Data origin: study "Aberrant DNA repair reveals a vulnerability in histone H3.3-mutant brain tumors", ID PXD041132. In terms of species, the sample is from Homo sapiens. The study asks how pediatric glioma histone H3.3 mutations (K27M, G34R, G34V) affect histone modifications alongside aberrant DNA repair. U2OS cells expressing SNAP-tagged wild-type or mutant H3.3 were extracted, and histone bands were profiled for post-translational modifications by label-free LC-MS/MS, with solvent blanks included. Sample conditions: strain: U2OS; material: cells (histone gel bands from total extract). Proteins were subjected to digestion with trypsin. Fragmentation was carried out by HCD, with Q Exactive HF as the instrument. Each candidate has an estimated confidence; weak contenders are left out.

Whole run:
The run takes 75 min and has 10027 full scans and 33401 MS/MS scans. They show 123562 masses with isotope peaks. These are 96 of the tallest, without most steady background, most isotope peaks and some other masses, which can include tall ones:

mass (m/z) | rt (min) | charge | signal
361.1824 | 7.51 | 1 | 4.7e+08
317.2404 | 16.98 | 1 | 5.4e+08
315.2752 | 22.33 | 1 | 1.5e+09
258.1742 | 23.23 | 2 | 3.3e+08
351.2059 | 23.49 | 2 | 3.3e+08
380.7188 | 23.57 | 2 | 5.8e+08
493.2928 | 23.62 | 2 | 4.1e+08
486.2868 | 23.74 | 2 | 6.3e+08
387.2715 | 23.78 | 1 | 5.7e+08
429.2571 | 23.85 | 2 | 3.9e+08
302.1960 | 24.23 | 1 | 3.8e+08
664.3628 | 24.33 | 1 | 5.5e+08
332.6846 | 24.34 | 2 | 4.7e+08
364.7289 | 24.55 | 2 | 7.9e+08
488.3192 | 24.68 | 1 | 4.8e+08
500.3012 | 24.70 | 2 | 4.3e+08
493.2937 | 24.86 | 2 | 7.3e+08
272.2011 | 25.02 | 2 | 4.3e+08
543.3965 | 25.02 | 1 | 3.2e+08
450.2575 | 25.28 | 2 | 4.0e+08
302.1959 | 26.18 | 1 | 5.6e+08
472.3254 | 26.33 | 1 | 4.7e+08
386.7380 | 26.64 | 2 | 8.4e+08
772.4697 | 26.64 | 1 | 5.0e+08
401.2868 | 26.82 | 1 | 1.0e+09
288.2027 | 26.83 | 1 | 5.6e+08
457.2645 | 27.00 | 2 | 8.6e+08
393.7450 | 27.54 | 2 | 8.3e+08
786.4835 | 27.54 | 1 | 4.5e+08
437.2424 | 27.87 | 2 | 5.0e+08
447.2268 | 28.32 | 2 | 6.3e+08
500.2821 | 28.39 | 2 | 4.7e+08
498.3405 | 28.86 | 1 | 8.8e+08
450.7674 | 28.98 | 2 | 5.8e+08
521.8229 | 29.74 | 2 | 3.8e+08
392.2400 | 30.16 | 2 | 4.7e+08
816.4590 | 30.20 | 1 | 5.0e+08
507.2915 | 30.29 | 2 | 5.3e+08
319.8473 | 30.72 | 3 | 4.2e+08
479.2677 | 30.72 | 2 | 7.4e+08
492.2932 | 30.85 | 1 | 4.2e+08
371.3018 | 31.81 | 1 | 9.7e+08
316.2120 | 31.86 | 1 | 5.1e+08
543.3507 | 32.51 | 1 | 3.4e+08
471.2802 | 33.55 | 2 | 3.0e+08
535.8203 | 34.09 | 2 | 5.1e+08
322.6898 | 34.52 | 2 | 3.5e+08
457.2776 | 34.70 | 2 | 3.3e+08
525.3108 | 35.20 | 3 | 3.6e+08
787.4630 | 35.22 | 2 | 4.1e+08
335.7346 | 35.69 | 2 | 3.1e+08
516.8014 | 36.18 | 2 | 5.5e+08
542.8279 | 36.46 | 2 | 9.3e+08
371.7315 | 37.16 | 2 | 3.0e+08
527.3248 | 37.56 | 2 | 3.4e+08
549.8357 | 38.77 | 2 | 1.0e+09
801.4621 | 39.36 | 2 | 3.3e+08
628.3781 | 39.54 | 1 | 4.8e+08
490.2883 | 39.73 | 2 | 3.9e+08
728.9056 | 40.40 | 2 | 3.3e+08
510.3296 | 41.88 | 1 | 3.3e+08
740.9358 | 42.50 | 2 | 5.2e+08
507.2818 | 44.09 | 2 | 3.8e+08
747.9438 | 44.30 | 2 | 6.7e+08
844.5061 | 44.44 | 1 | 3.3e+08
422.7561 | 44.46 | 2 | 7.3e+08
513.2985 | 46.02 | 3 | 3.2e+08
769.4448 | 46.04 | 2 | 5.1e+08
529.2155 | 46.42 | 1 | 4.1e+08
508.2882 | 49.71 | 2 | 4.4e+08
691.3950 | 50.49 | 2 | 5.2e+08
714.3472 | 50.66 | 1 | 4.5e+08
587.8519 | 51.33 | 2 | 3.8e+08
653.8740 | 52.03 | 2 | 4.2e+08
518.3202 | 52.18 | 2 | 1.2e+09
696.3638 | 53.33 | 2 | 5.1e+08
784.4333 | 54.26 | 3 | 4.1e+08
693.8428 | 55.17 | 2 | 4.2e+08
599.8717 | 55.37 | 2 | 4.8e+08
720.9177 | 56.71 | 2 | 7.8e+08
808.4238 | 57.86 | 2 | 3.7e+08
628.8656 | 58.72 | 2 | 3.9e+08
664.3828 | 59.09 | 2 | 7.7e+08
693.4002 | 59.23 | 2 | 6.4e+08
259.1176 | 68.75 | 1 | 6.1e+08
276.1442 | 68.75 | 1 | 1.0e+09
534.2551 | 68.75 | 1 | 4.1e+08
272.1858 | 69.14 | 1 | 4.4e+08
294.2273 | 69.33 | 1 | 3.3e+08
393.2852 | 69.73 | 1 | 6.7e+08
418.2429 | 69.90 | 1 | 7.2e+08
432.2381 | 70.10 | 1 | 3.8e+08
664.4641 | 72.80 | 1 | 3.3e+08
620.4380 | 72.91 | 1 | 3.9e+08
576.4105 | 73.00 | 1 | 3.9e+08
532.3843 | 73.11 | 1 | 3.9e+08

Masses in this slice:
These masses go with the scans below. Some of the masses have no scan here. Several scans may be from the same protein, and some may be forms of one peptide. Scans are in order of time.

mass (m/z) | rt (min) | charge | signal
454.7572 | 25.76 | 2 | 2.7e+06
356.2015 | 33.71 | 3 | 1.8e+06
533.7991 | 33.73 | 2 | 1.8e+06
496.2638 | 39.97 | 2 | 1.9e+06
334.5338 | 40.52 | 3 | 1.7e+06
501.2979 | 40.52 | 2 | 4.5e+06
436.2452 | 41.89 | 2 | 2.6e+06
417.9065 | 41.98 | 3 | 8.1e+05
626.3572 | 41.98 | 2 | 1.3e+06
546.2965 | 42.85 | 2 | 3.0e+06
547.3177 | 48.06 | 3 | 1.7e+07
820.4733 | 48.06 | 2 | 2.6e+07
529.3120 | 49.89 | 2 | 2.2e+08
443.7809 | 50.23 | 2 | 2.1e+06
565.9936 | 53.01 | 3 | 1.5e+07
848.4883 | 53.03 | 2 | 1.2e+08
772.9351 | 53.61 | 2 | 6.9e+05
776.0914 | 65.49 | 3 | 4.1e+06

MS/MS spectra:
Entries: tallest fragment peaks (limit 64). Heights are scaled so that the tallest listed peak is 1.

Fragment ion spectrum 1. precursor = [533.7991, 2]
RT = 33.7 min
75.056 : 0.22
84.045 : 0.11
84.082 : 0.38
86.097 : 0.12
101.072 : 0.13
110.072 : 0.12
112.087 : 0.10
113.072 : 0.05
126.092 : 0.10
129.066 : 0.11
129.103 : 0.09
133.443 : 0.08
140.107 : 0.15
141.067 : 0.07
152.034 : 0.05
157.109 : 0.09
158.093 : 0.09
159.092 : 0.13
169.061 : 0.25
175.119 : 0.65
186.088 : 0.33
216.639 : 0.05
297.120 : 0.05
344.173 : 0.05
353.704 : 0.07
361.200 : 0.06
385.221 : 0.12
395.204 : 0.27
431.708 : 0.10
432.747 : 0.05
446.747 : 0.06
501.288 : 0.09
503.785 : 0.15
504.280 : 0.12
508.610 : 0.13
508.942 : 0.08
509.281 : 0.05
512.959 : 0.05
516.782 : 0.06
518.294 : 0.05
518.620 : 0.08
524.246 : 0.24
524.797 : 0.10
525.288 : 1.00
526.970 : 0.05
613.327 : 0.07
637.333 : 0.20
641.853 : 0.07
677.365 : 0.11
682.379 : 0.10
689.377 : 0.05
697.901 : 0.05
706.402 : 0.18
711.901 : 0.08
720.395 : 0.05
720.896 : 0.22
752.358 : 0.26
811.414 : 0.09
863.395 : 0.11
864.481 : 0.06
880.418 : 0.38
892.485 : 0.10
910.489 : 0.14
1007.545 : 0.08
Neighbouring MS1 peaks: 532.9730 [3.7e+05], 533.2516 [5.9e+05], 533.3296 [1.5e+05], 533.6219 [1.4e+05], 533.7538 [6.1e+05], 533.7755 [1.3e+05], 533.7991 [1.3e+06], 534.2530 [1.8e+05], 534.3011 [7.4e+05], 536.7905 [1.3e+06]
Peptide candidates:
1) RVEK[Propionyl]HWR (confidence 0.85)
Protein: Eukaryotic translation initiation factor 2 subunit 3 (EIF2S3, P41091) (or a close relative)
Interpreted peaks: 84.045 = imm(E-H2O) | 110.072 = imm(H) | 112.087 = imm(R-NH3) | 157.109 = y(1)-H2O | 158.093 = y(1)-NH3 | 159.092 = imm(W) | 175.119 = y(1) | 344.173 = y(2)-NH3 | 353.704 = b(5)++ | 361.200 = y(2) | 385.221 = b(3) | 446.747 = b(6)++ | 524.797 = parent-H2O++ | 525.288 = parent-NH3++ | 682.379 = y(4) | 689.377 = b(5)-NH3 | 706.402 = b(5) | 811.414 = y(5) | 864.481 = a(6) | 892.485 = b(6) | 910.489 = y(6)

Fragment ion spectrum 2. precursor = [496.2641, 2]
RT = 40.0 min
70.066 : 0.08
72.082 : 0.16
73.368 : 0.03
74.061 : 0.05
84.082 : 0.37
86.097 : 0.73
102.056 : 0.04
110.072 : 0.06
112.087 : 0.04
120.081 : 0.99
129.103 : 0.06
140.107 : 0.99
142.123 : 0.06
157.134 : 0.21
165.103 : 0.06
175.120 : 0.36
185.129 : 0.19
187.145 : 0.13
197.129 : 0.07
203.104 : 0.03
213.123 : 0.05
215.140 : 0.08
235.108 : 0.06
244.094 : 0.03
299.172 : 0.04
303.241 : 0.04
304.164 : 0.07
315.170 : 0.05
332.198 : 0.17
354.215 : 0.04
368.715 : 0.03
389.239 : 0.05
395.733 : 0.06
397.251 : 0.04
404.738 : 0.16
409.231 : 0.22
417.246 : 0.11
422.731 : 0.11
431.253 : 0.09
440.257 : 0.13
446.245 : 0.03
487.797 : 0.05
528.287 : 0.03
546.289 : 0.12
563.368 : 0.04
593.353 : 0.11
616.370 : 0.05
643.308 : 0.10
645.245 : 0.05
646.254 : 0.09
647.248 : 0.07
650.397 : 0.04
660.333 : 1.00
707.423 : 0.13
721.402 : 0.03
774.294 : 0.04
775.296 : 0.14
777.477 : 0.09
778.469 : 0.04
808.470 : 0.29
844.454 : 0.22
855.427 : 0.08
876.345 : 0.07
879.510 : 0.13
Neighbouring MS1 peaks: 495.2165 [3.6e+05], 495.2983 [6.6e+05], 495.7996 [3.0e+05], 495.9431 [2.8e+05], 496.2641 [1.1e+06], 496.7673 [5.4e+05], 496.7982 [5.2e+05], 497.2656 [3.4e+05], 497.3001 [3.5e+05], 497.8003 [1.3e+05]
Peptide candidates:
1) FK[Propionyl]NELER (confidence 0.90)
Protein: Eukaryotic translation initiation factor 2 subunit 3 (EIF2S3, P41091) (or a close relative)
Interpreted peaks: 86.097 = imm(L/I) | 102.056 = imm(E) | 112.087 = imm(R-NH3) | 120.081 = imm(F) | 175.120 = y(1) | 244.094 = int(NE) | 299.172 = int(K[Propionyl]N) | 304.164 = y(2) | 315.170 = b(2)-NH3 | 332.198 = b(2) | 417.246 = y(3) | 422.731 = y(6)++ | 446.245 = b(3) | 546.289 = y(4) | 643.308 = y(5)-NH3 | 660.333 = y(5) | 844.454 = y(6)

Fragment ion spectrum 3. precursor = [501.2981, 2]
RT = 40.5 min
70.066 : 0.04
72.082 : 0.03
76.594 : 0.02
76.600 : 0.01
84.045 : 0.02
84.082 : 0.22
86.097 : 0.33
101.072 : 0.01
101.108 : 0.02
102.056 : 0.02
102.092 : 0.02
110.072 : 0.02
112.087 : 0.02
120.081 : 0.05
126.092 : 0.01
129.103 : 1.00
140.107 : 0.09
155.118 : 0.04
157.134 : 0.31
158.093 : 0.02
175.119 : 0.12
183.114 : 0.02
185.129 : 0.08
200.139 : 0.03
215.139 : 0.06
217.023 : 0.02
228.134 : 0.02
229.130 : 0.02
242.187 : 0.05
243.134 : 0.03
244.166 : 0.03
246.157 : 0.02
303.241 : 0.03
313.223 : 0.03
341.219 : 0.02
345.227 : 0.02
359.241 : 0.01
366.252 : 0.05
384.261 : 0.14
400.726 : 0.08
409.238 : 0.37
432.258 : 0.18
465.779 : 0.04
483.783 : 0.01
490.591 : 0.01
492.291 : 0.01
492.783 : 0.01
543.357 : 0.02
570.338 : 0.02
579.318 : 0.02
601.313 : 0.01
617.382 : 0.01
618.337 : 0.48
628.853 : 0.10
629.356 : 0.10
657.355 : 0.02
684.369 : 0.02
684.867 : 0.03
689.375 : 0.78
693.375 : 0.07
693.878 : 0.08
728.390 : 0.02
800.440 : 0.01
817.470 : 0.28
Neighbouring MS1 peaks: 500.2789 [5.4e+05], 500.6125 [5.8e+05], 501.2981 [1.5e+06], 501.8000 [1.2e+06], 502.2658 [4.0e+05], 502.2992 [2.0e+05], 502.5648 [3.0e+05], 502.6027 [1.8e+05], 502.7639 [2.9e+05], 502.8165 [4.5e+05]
Peptide candidates:
1) ALKAWSVAR (confidence 0.99)
Protein: Albumin (ALB, P02769, Bos taurus), a common contaminant
Interpreted peaks: 72.082 = imm(V) | 84.082 = imm(K-NH3) | 86.097 = imm(L/I) | 101.108 = imm(K) | 112.087 = imm(R-NH3) | 157.134 = a(2) | 158.093 = y(1)-NH3 | 175.119 = y(1) | 185.129 = b(2) | 200.139 = int(KA) | 229.130 = y(2)-NH3 | 242.187 = int(LK) | 246.157 = y(2) | 313.223 = b(3) | 345.227 = y(3) | 366.252 = b(4)-H2O | 384.261 = b(4) | 400.726 = y(7)-NH3++ | 409.238 = y(7)++ | 432.258 = y(4) | 465.779 = y(8)++ | 492.291 = parent-H2O++ | 492.783 = parent-NH3++ | 570.338 = b(5) | 601.313 = y(5)-NH3 | 618.337 = y(5) | 689.375 = y(6) | 800.440 = y(7)-NH3 | 817.470 = y(7)

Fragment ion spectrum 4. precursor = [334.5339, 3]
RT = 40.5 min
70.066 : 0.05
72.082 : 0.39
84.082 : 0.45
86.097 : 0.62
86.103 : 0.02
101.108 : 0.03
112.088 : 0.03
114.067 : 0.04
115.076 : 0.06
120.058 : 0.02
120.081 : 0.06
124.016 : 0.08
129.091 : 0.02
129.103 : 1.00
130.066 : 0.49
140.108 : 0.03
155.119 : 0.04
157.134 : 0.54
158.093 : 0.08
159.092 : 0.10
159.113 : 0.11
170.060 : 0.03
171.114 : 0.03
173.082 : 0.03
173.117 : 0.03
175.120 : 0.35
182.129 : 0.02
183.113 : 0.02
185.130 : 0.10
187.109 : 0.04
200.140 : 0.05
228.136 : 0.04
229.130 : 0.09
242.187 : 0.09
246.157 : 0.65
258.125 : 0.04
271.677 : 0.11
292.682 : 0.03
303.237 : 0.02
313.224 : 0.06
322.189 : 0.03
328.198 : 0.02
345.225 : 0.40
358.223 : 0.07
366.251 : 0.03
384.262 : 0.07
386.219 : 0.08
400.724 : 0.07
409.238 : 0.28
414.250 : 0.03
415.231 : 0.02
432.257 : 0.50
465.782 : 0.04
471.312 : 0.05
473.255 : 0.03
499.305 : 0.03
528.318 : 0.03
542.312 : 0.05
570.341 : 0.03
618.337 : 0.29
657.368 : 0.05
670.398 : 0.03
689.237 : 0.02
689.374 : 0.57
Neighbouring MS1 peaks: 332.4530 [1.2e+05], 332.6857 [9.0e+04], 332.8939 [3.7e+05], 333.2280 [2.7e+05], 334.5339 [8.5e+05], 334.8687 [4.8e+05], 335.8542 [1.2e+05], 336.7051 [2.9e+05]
Same neutral mass as scan 3, in a different charge state and at about the same time. Shared peaks include scan 3's y(1), y(2), y(3), y(4), y(5), y(6), y(7)++ and y(8)++.
Peptide candidates:
1) ALKAWSVAR (confidence 0.99)
Protein: Albumin (ALB, P02769, Bos taurus), a common contaminant
Interpreted peaks: 72.082 = imm(V) | 84.082 = imm(K-NH3) | 86.097 = imm(L/I) | 101.108 = imm(K) | 112.088 = imm(R-NH3) | 157.134 = a(2) | 158.093 = y(1)-NH3 | 159.092 = imm(W) | 159.113 = int(SV-CO) | 171.114 = int(VA) | 173.117 = y(3)++ | 175.120 = y(1) | 185.130 = b(2) | 187.109 = int(SV) | 200.140 = int(KA) | 229.130 = y(2)-NH3 | 242.187 = int(LK) | 246.157 = y(2) | 258.125 = int(AW) | 313.224 = b(3) | 328.198 = y(3)-NH3 | 345.225 = y(3) | 366.251 = b(4)-H2O | 384.262 = b(4) | 386.219 = int(KAW) | 400.724 = y(7)-NH3++ | 409.238 = y(7)++ | 414.250 = y(4)-H2O | 415.231 = y(4)-NH3 | 432.257 = y(4) | 465.782 = y(8)++ | 473.255 = int(KAWS) | 499.305 = int(LKAW) | 570.341 = b(5) | 618.337 = y(5) | 657.368 = b(6) | 689.374 = y(6)

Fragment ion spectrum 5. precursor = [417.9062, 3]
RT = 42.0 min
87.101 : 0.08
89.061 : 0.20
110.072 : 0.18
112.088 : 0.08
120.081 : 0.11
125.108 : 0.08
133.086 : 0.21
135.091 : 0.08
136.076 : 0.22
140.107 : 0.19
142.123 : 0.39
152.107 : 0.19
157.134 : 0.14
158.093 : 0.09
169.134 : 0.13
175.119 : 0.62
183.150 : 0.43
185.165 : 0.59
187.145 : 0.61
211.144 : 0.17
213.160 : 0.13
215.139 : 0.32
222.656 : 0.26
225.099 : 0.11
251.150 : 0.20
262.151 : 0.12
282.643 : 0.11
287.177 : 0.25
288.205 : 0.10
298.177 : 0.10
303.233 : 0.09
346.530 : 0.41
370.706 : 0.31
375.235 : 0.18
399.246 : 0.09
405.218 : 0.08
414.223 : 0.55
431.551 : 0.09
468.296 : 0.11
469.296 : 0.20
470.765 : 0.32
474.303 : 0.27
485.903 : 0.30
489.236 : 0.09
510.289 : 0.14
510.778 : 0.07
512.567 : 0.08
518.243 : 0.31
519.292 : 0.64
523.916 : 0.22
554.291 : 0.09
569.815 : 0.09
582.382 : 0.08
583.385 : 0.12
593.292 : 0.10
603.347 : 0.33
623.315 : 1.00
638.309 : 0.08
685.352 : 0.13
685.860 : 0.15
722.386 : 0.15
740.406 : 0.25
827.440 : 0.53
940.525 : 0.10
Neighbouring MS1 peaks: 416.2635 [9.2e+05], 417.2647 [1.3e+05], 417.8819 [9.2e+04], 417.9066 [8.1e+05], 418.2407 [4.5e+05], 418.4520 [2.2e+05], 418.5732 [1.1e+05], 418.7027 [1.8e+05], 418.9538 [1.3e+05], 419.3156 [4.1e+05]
Peptide candidates:
1) LTPLSHEVISR (confidence 0.99)
Protein: Eukaryotic translation initiation factor 2 subunit 3 (EIF2S3, P41091) (or a close relative)
Interpreted peaks: 110.072 = imm(H) | 112.088 = imm(R-NH3) | 158.093 = y(1)-NH3 | 175.119 = y(1) | 183.150 = int(PL-CO) | 185.165 = int(VI-CO) | 187.145 = a(2) | 211.144 = int(PL) | 213.160 = int(VI) | 215.139 = b(2) | 225.099 = int(SH) | 262.151 = y(2) | 298.177 = int(PLS) | 346.530 = y(9)+++ | 370.706 = y(6)++ | 375.235 = y(3) | 405.218 = y(7)-H2O++ | 414.223 = y(7)++ | 470.765 = y(8)++ | 474.303 = y(4) | 510.289 = y(9)-H2O++ | 510.778 = y(9)-NH3++ | 519.292 = y(9)++ | 569.815 = y(10)++ | 603.347 = y(5) | 740.406 = y(6) | 827.440 = y(7) | 940.525 = y(8)

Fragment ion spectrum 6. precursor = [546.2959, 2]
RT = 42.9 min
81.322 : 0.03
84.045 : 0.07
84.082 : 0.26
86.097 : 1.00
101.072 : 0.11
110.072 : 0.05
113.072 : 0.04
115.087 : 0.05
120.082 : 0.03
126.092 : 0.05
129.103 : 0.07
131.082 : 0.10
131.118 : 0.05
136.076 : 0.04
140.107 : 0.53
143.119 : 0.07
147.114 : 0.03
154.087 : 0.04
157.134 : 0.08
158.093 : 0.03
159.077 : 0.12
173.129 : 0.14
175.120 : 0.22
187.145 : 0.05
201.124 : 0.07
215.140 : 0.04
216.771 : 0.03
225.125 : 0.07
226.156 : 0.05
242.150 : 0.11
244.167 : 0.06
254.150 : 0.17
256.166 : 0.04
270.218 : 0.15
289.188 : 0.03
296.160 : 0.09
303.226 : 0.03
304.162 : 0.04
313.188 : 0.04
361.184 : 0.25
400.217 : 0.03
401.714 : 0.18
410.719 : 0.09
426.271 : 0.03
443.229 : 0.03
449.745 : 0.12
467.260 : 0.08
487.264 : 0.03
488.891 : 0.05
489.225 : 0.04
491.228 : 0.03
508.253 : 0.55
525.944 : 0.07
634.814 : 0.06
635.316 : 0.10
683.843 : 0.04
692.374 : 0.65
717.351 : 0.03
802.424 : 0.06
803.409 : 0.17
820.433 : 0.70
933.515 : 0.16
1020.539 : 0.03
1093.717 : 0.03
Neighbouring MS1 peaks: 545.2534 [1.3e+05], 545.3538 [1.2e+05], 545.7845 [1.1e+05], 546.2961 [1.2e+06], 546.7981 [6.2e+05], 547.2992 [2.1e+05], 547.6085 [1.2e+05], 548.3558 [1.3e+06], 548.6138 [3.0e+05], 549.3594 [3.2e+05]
Peptide candidates:
1) ASIQK[Propionyl]FGER (confidence 0.80)
2) ASLQK[Propionyl]FGER (confidence 0.10)
Mass alone cannot separate the I and L versions.
Protein: Albumin (ALB, P02769, Bos taurus), a common contaminant
Interpreted peaks for the first candidate: 84.045 = imm(E-H2O) | 86.097 = imm(L/I) | 101.072 = imm(Q) | 120.082 = imm(F) | 131.082 = a(2) | 158.093 = y(1)-NH3 | 159.077 = b(2) | 173.129 = int(SI-CO) | 175.120 = y(1) | 201.124 = int(SI) | 242.150 = int(IQ) | 244.167 = a(3) | 254.150 = b(3)-H2O | 304.162 = y(2) | 313.188 = int(QK[Propionyl]) | 361.184 = y(3) | 400.217 = b(4) | 401.714 = y(6)-H2O++ | 410.719 = y(6)++ | 426.271 = int(IQK[Propionyl]) | 467.260 = y(7)++ | 491.228 = y(4)-NH3 | 508.253 = y(4) | 692.374 = y(5) | 802.424 = y(6)-H2O | 803.409 = y(6)-NH3 | 820.433 = y(6) | 933.515 = y(7) | 1020.539 = y(8)

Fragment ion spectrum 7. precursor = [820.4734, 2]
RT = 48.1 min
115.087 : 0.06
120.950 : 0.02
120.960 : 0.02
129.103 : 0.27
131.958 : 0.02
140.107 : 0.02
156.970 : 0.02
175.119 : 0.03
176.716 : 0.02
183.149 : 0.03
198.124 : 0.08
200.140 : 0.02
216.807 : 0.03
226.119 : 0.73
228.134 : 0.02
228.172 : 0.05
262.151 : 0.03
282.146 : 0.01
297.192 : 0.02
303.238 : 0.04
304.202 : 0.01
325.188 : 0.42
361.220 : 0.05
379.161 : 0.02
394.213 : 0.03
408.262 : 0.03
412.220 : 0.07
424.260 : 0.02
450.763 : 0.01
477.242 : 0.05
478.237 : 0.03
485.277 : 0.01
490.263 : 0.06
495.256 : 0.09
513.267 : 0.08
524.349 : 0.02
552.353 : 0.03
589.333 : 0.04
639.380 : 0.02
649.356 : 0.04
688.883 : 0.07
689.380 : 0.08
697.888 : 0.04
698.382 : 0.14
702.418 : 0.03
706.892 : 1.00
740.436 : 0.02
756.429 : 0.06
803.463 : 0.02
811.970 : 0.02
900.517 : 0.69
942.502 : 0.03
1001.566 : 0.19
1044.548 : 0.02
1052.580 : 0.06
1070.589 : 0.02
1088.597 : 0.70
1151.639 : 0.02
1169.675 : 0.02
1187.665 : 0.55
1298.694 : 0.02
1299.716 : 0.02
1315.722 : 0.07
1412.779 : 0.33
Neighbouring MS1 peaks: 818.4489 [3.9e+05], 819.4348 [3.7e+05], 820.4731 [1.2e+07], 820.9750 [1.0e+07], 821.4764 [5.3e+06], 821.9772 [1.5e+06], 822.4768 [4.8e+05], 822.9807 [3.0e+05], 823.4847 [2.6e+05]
Peptide candidates:
1) KVPQVSTPTLVEVSR (confidence 0.99)
Protein: Albumin (ALB, P02769, Bos taurus), a common contaminant
Interpreted peaks: 175.119 = y(1) | 198.124 = int(PQ-CO) | 200.140 = int(QV-CO) | 226.119 = int(PQ) | 228.134 = int(QV) | 228.172 = b(2) | 262.151 = y(2) | 325.188 = int(VPQ) | 361.220 = y(3) | 412.220 = int(PQVS) | 424.260 = int(VPQV) | 450.763 = y(8)++ | 490.263 = y(4) | 513.267 = int(PQVST) | 552.353 = b(5) | 589.333 = y(5) | 639.380 = b(6) | 649.356 = y(12)-H2O++ | 697.888 = y(13)-H2O++ | 698.382 = y(13)-NH3++ | 702.418 = y(6) | 706.892 = y(13)++ | 740.436 = b(7) | 756.429 = y(14)++ | 803.463 = y(7) | 900.517 = y(8) | 1001.566 = y(9) | 1070.589 = y(10)-H2O | 1088.597 = y(10) | 1187.665 = y(11) | 1298.694 = y(12)-NH3 | 1315.722 = y(12) | 1412.779 = y(13)

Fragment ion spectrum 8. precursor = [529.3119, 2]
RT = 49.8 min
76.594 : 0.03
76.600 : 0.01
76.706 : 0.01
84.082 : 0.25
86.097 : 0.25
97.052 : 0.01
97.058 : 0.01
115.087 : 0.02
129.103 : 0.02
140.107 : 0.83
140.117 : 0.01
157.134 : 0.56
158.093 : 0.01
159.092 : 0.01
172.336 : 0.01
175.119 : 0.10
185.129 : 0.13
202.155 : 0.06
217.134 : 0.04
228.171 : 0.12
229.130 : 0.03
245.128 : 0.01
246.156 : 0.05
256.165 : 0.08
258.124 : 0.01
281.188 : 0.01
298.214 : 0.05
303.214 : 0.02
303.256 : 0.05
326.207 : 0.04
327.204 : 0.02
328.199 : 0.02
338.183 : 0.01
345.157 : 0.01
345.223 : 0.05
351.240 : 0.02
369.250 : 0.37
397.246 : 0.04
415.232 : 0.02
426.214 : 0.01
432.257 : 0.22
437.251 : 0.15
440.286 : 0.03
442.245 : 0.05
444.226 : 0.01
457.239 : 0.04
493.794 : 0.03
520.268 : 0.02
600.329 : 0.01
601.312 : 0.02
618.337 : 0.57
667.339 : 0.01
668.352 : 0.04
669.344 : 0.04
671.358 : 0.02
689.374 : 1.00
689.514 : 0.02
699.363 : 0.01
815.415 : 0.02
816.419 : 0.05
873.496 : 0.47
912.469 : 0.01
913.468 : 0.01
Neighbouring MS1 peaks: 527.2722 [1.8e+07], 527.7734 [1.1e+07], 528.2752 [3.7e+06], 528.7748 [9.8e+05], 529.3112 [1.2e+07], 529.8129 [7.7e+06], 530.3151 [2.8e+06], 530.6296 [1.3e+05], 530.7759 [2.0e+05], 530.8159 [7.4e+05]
Compared with scan 3, this peptide measures about 56.03 Da heavier. Recurring here: scan 3's b(2), y(1), y(2), y(3), y(4), y(5) and y(6). Moved by the same mass, divided by the ion's charge: that scan's b(3) to 369.250, b(4) to 440.286, y(7) to 873.496, y(7)++ to 437.251, y(8)++ to 493.794.
Peptide candidates:
1) ALK[Propionyl]AWSVAR (confidence 0.90)
Protein: Albumin (ALB, P02769, Bos taurus), a common contaminant
Interpreted peaks: 86.097 = imm(L/I) | 157.134 = a(2) | 158.093 = y(1)-NH3 | 159.092 = imm(W) | 175.119 = y(1) | 185.129 = b(2) | 228.171 = int(K[Propionyl]A-CO) | 229.130 = y(2)-NH3 | 246.156 = y(2) | 256.165 = int(K[Propionyl]A) | 258.124 = int(AW) | 298.214 = int(LK[Propionyl]) | 328.199 = y(3)-NH3 | 345.157 = int(AWS) | 345.223 = y(3) | 351.240 = b(3)-H2O | 369.250 = b(3) | 415.232 = y(4)-NH3 | 432.257 = y(4) | 437.251 = y(7)++ | 440.286 = b(4) | 442.245 = int(K[Propionyl]AW) | 444.226 = int(AWSV) | 493.794 = y(8)++ | 600.329 = y(5)-H2O | 601.312 = y(5)-NH3 | 618.337 = y(5) | 671.358 = y(6)-H2O | 689.374 = y(6) | 873.496 = y(7)

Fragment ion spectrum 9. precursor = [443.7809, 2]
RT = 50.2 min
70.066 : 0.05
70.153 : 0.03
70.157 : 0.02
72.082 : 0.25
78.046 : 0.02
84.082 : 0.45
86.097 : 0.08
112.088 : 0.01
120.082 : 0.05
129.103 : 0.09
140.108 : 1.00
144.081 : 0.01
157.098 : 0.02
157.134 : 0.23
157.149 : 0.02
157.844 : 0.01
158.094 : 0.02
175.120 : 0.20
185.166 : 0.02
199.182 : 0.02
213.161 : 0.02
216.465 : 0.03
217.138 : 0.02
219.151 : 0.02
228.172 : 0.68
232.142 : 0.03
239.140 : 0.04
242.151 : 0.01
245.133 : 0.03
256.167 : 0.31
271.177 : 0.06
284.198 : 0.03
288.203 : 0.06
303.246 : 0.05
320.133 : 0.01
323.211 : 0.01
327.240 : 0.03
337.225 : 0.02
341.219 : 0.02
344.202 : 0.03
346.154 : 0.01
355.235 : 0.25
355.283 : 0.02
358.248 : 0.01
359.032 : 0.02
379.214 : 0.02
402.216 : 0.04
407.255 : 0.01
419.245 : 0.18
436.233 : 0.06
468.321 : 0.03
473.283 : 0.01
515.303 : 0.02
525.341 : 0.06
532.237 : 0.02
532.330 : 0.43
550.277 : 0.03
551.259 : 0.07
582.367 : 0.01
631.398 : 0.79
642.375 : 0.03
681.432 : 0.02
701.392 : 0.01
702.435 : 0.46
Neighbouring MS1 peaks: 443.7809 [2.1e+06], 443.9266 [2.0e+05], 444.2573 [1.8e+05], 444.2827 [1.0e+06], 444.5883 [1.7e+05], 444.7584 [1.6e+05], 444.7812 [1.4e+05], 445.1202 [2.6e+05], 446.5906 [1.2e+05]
Peptide candidates:
1) K[Propionyl]AVLMIR (confidence 0.85)
2) [Propionyl]-KAVLMIR (confidence 0.05)
Same sequence; the site is what is uncertain.
Protein: Catenin alpha-1 (CTNNA1, P35221) (or a close relative)
Interpreted peaks for the first candidate: 72.082 = imm(V) | 86.097 = imm(L/I) | 112.088 = imm(R-NH3) | 157.134 = a(1) | 158.094 = y(1)-NH3 | 175.120 = y(1) | 185.166 = int(VL-CO) | 213.161 = int(VL) | 217.138 = int(LM-CO) | 228.172 = a(2) | 239.140 = b(2)-NH3 | 245.133 = int(LM) | 256.167 = b(2) | 271.177 = y(2)-NH3 | 284.198 = int(AVL) | 288.203 = y(2) | 327.240 = a(3) | 337.225 = b(3)-H2O | 344.202 = int(VLM) | 355.235 = b(3) | 402.216 = y(3)-NH3 | 419.245 = y(3) | 468.321 = b(4) | 515.303 = y(4)-NH3 | 532.330 = y(4) | 631.398 = y(5) | 702.435 = y(6)

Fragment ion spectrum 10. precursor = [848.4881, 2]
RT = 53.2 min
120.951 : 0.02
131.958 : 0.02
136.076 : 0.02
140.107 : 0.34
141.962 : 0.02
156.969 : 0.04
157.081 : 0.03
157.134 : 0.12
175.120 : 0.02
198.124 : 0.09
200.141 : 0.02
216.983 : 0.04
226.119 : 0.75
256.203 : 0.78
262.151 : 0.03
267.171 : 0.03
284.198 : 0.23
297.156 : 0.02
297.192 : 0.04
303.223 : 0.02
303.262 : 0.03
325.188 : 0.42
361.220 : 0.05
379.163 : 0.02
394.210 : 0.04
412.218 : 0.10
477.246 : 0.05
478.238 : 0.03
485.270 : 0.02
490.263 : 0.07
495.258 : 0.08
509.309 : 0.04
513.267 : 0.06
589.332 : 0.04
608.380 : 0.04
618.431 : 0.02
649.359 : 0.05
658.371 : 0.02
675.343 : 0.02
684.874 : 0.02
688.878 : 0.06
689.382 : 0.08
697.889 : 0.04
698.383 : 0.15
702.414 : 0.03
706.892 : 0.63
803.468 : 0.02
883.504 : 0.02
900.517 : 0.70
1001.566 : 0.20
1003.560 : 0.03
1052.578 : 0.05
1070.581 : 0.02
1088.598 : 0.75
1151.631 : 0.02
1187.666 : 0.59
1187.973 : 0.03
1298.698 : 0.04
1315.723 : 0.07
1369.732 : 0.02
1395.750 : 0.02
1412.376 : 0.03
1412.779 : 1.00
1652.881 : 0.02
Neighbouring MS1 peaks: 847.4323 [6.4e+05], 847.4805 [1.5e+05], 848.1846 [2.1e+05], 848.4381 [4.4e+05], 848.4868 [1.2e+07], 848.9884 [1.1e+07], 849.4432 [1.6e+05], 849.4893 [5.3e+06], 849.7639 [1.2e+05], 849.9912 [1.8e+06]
Against scan 7, this peptide measures about 56.03 Da heavier. The peaks in common include that scan's y(7), y(8), y(9), y(10), y(11), y(12), y(13) and y(13)++. Moved by the same mass: scan 7's b(2) to 284.198, b(5) to 608.380.
Peptide candidates:
1) K[Propionyl]VPQVSTPTLVEVSR (confidence 0.90)
Protein: Albumin (ALB, P02769, Bos taurus), a common contaminant
Interpreted peaks: 157.134 = a(1) | 175.120 = y(1) | 198.124 = int(PQ-CO) | 226.119 = int(PQ) | 256.203 = a(2) | 262.151 = y(2) | 267.171 = b(2)-NH3 | 284.198 = b(2) | 325.188 = int(VPQ) | 361.220 = y(3) | 412.218 = int(PQVS) | 490.263 = y(4) | 509.309 = b(4) | 513.267 = int(PQVST) | 589.332 = y(5) | 608.380 = b(5) | 649.359 = y(12)-H2O++ | 658.371 = y(12)++ | 697.889 = y(13)-H2O++ | 698.383 = y(13)-NH3++ | 702.414 = y(6) | 706.892 = y(13)++ | 803.468 = y(7) | 900.517 = y(8) | 1001.566 = y(9) | 1070.581 = y(10)-H2O | 1088.598 = y(10) | 1187.666 = y(11) | 1298.698 = y(12)-NH3 | 1315.723 = y(12) | 1395.750 = y(13)-NH3 | 1412.779 = y(13)

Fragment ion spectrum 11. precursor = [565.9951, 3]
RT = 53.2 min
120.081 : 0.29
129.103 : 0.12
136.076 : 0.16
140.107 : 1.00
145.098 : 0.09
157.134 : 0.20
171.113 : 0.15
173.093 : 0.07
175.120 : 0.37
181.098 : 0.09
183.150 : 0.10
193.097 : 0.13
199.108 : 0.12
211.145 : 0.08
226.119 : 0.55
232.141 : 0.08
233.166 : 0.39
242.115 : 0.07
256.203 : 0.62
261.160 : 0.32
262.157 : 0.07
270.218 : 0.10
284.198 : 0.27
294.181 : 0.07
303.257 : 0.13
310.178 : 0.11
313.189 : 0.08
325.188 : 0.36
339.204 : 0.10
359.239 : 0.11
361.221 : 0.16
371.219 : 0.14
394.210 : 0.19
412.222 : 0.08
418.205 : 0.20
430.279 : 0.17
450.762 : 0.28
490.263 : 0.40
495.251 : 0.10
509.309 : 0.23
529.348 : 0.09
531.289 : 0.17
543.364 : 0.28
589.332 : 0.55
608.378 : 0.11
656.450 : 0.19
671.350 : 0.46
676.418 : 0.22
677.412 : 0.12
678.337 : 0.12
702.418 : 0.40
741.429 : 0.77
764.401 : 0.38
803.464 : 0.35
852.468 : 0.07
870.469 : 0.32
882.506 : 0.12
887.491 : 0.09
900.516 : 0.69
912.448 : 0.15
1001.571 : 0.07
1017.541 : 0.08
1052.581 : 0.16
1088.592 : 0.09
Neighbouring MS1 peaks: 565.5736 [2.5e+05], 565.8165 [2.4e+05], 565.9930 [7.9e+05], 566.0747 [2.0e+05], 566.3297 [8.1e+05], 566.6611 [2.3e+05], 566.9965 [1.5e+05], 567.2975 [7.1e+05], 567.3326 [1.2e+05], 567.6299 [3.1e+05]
The same neutral mass as scan 10, at another charge and at about the same time. Shared peaks include scan 10's y(3), y(4), y(5), y(6), y(7), y(8), y(9) and y(10).
Peptide candidates:
1) K[Propionyl]VPQVSTPTLVEVSR (confidence 0.80)
2) [Propionyl]-KVPQVSTPTLVEVSR (confidence 0.05)
Same sequence; the site is what is uncertain.
Protein: Albumin (ALB, P02769, Bos taurus), a common contaminant
Interpreted peaks for the first candidate: 157.134 = a(1) | 175.120 = y(1) | 256.203 = a(2) | 284.198 = b(2) | 325.188 = int(VPQ) | 339.204 = b(6)-H2O++ | 361.221 = y(3) | 412.222 = int(PQVS) | 450.762 = y(8)++ | 490.263 = y(4) | 509.309 = b(4) | 589.332 = y(5) | 608.378 = b(5) | 702.418 = y(6) | 803.464 = y(7) | 882.506 = y(8)-H2O | 900.516 = y(8) | 1001.571 = y(9) | 1088.592 = y(10)

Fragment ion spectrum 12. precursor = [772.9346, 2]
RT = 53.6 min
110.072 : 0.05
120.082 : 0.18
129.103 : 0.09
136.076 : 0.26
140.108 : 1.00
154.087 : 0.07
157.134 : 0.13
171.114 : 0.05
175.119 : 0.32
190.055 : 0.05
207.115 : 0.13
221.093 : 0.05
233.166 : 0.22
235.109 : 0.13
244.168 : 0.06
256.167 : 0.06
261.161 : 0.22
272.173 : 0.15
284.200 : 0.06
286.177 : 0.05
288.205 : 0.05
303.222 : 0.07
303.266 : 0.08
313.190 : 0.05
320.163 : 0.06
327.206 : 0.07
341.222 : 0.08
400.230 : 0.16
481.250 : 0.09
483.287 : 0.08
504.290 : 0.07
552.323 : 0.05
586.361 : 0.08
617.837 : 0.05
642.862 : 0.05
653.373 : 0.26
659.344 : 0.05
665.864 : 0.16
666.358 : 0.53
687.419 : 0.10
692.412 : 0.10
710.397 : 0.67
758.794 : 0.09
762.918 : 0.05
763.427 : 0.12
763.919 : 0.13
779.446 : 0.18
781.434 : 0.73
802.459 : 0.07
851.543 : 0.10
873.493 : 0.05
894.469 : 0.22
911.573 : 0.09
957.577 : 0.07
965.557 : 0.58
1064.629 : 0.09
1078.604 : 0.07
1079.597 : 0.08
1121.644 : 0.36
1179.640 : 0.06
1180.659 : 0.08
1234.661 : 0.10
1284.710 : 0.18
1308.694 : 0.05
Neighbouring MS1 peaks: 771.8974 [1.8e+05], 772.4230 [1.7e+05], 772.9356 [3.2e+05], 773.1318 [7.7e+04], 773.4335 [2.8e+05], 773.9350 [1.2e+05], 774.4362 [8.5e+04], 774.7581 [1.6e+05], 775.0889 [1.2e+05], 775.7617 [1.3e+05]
Peptide candidates:
1) LFYGVK[Propionyl]AGPGVGAPR (confidence 0.90)
Protein: Phostensin (PPP1R18, Q6NYC8)
Interpreted peaks: 120.082 = imm(F) | 136.076 = imm(Y) | 175.119 = y(1) | 221.093 = int(YG) | 233.166 = a(2) | 256.167 = int(K[Propionyl]A) | 261.161 = b(2) | 272.173 = y(2) | 284.200 = int(VK[Propionyl]) | 313.190 = int(K[Propionyl]AG) | 320.163 = int(YGV) | 341.222 = int(GVK[Propionyl]) | 400.230 = y(4) | 481.250 = b(4) | 483.287 = y(10)++ | 642.862 = y(13)++ | 653.373 = y(7) | 710.397 = y(8) | 763.919 = parent-H2O++ | 781.434 = y(9) | 965.557 = y(10) | 1064.629 = y(11) | 1121.644 = y(12) | 1284.710 = y(13)

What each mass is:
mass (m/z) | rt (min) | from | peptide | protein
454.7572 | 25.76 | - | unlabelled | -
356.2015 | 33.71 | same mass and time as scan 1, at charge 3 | RVEK[Propionyl]HWR | EIF2S3 (or a close relative)
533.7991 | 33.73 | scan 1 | RVEK[Propionyl]HWR | EIF2S3 (or a close relative)
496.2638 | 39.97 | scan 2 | FK[Propionyl]NELER | EIF2S3 (or a close relative)
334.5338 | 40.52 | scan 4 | ALKAWSVAR | ALB of Bos taurus, a contaminant
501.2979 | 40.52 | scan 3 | ALKAWSVAR | ALB of Bos taurus, a contaminant
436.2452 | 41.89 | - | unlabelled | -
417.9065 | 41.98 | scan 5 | LTPLSHEVISR | EIF2S3 (or a close relative)
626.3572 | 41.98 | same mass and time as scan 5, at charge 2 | LTPLSHEVISR | EIF2S3 (or a close relative)
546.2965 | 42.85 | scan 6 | ASIQK[Propionyl]FGER (I or L uncertain) | ALB of Bos taurus, a contaminant
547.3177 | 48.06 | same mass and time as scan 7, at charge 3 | KVPQVSTPTLVEVSR | ALB of Bos taurus, a contaminant
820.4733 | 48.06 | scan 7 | KVPQVSTPTLVEVSR | ALB of Bos taurus, a contaminant
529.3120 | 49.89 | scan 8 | ALK[Propionyl]AWSVAR | ALB of Bos taurus, a contaminant
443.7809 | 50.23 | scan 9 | K[Propionyl]AVLMIR (site uncertain) | CTNNA1 (or a close relative)
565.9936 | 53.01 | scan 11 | K[Propionyl]VPQVSTPTLVEVSR (site uncertain) | ALB of Bos taurus, a contaminant
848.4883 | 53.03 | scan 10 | K[Propionyl]VPQVSTPTLVEVSR | ALB of Bos taurus, a contaminant
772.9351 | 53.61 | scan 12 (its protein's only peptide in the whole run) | LFYGVK[Propionyl]AGPGVGAPR | PPP1R18 (rests on one peptide)
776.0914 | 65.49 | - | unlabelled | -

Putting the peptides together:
- Scans 1, 2 and 5: 3 peptides of Eukaryotic translation initiation factor 2 subunit 3 (EIF2S3, P41091). These scans cover residues 28-38, 69-75 and 446-452 of its 472 residues. Each could also come from a close relative.
- Scans 3, 4, 6, 7, 8, 10 and 11: 3 peptides of Albumin (ALB, P02769, Bos taurus), a common contaminant. These scans cover residues 224-241 and 437-451 of its 607 residues.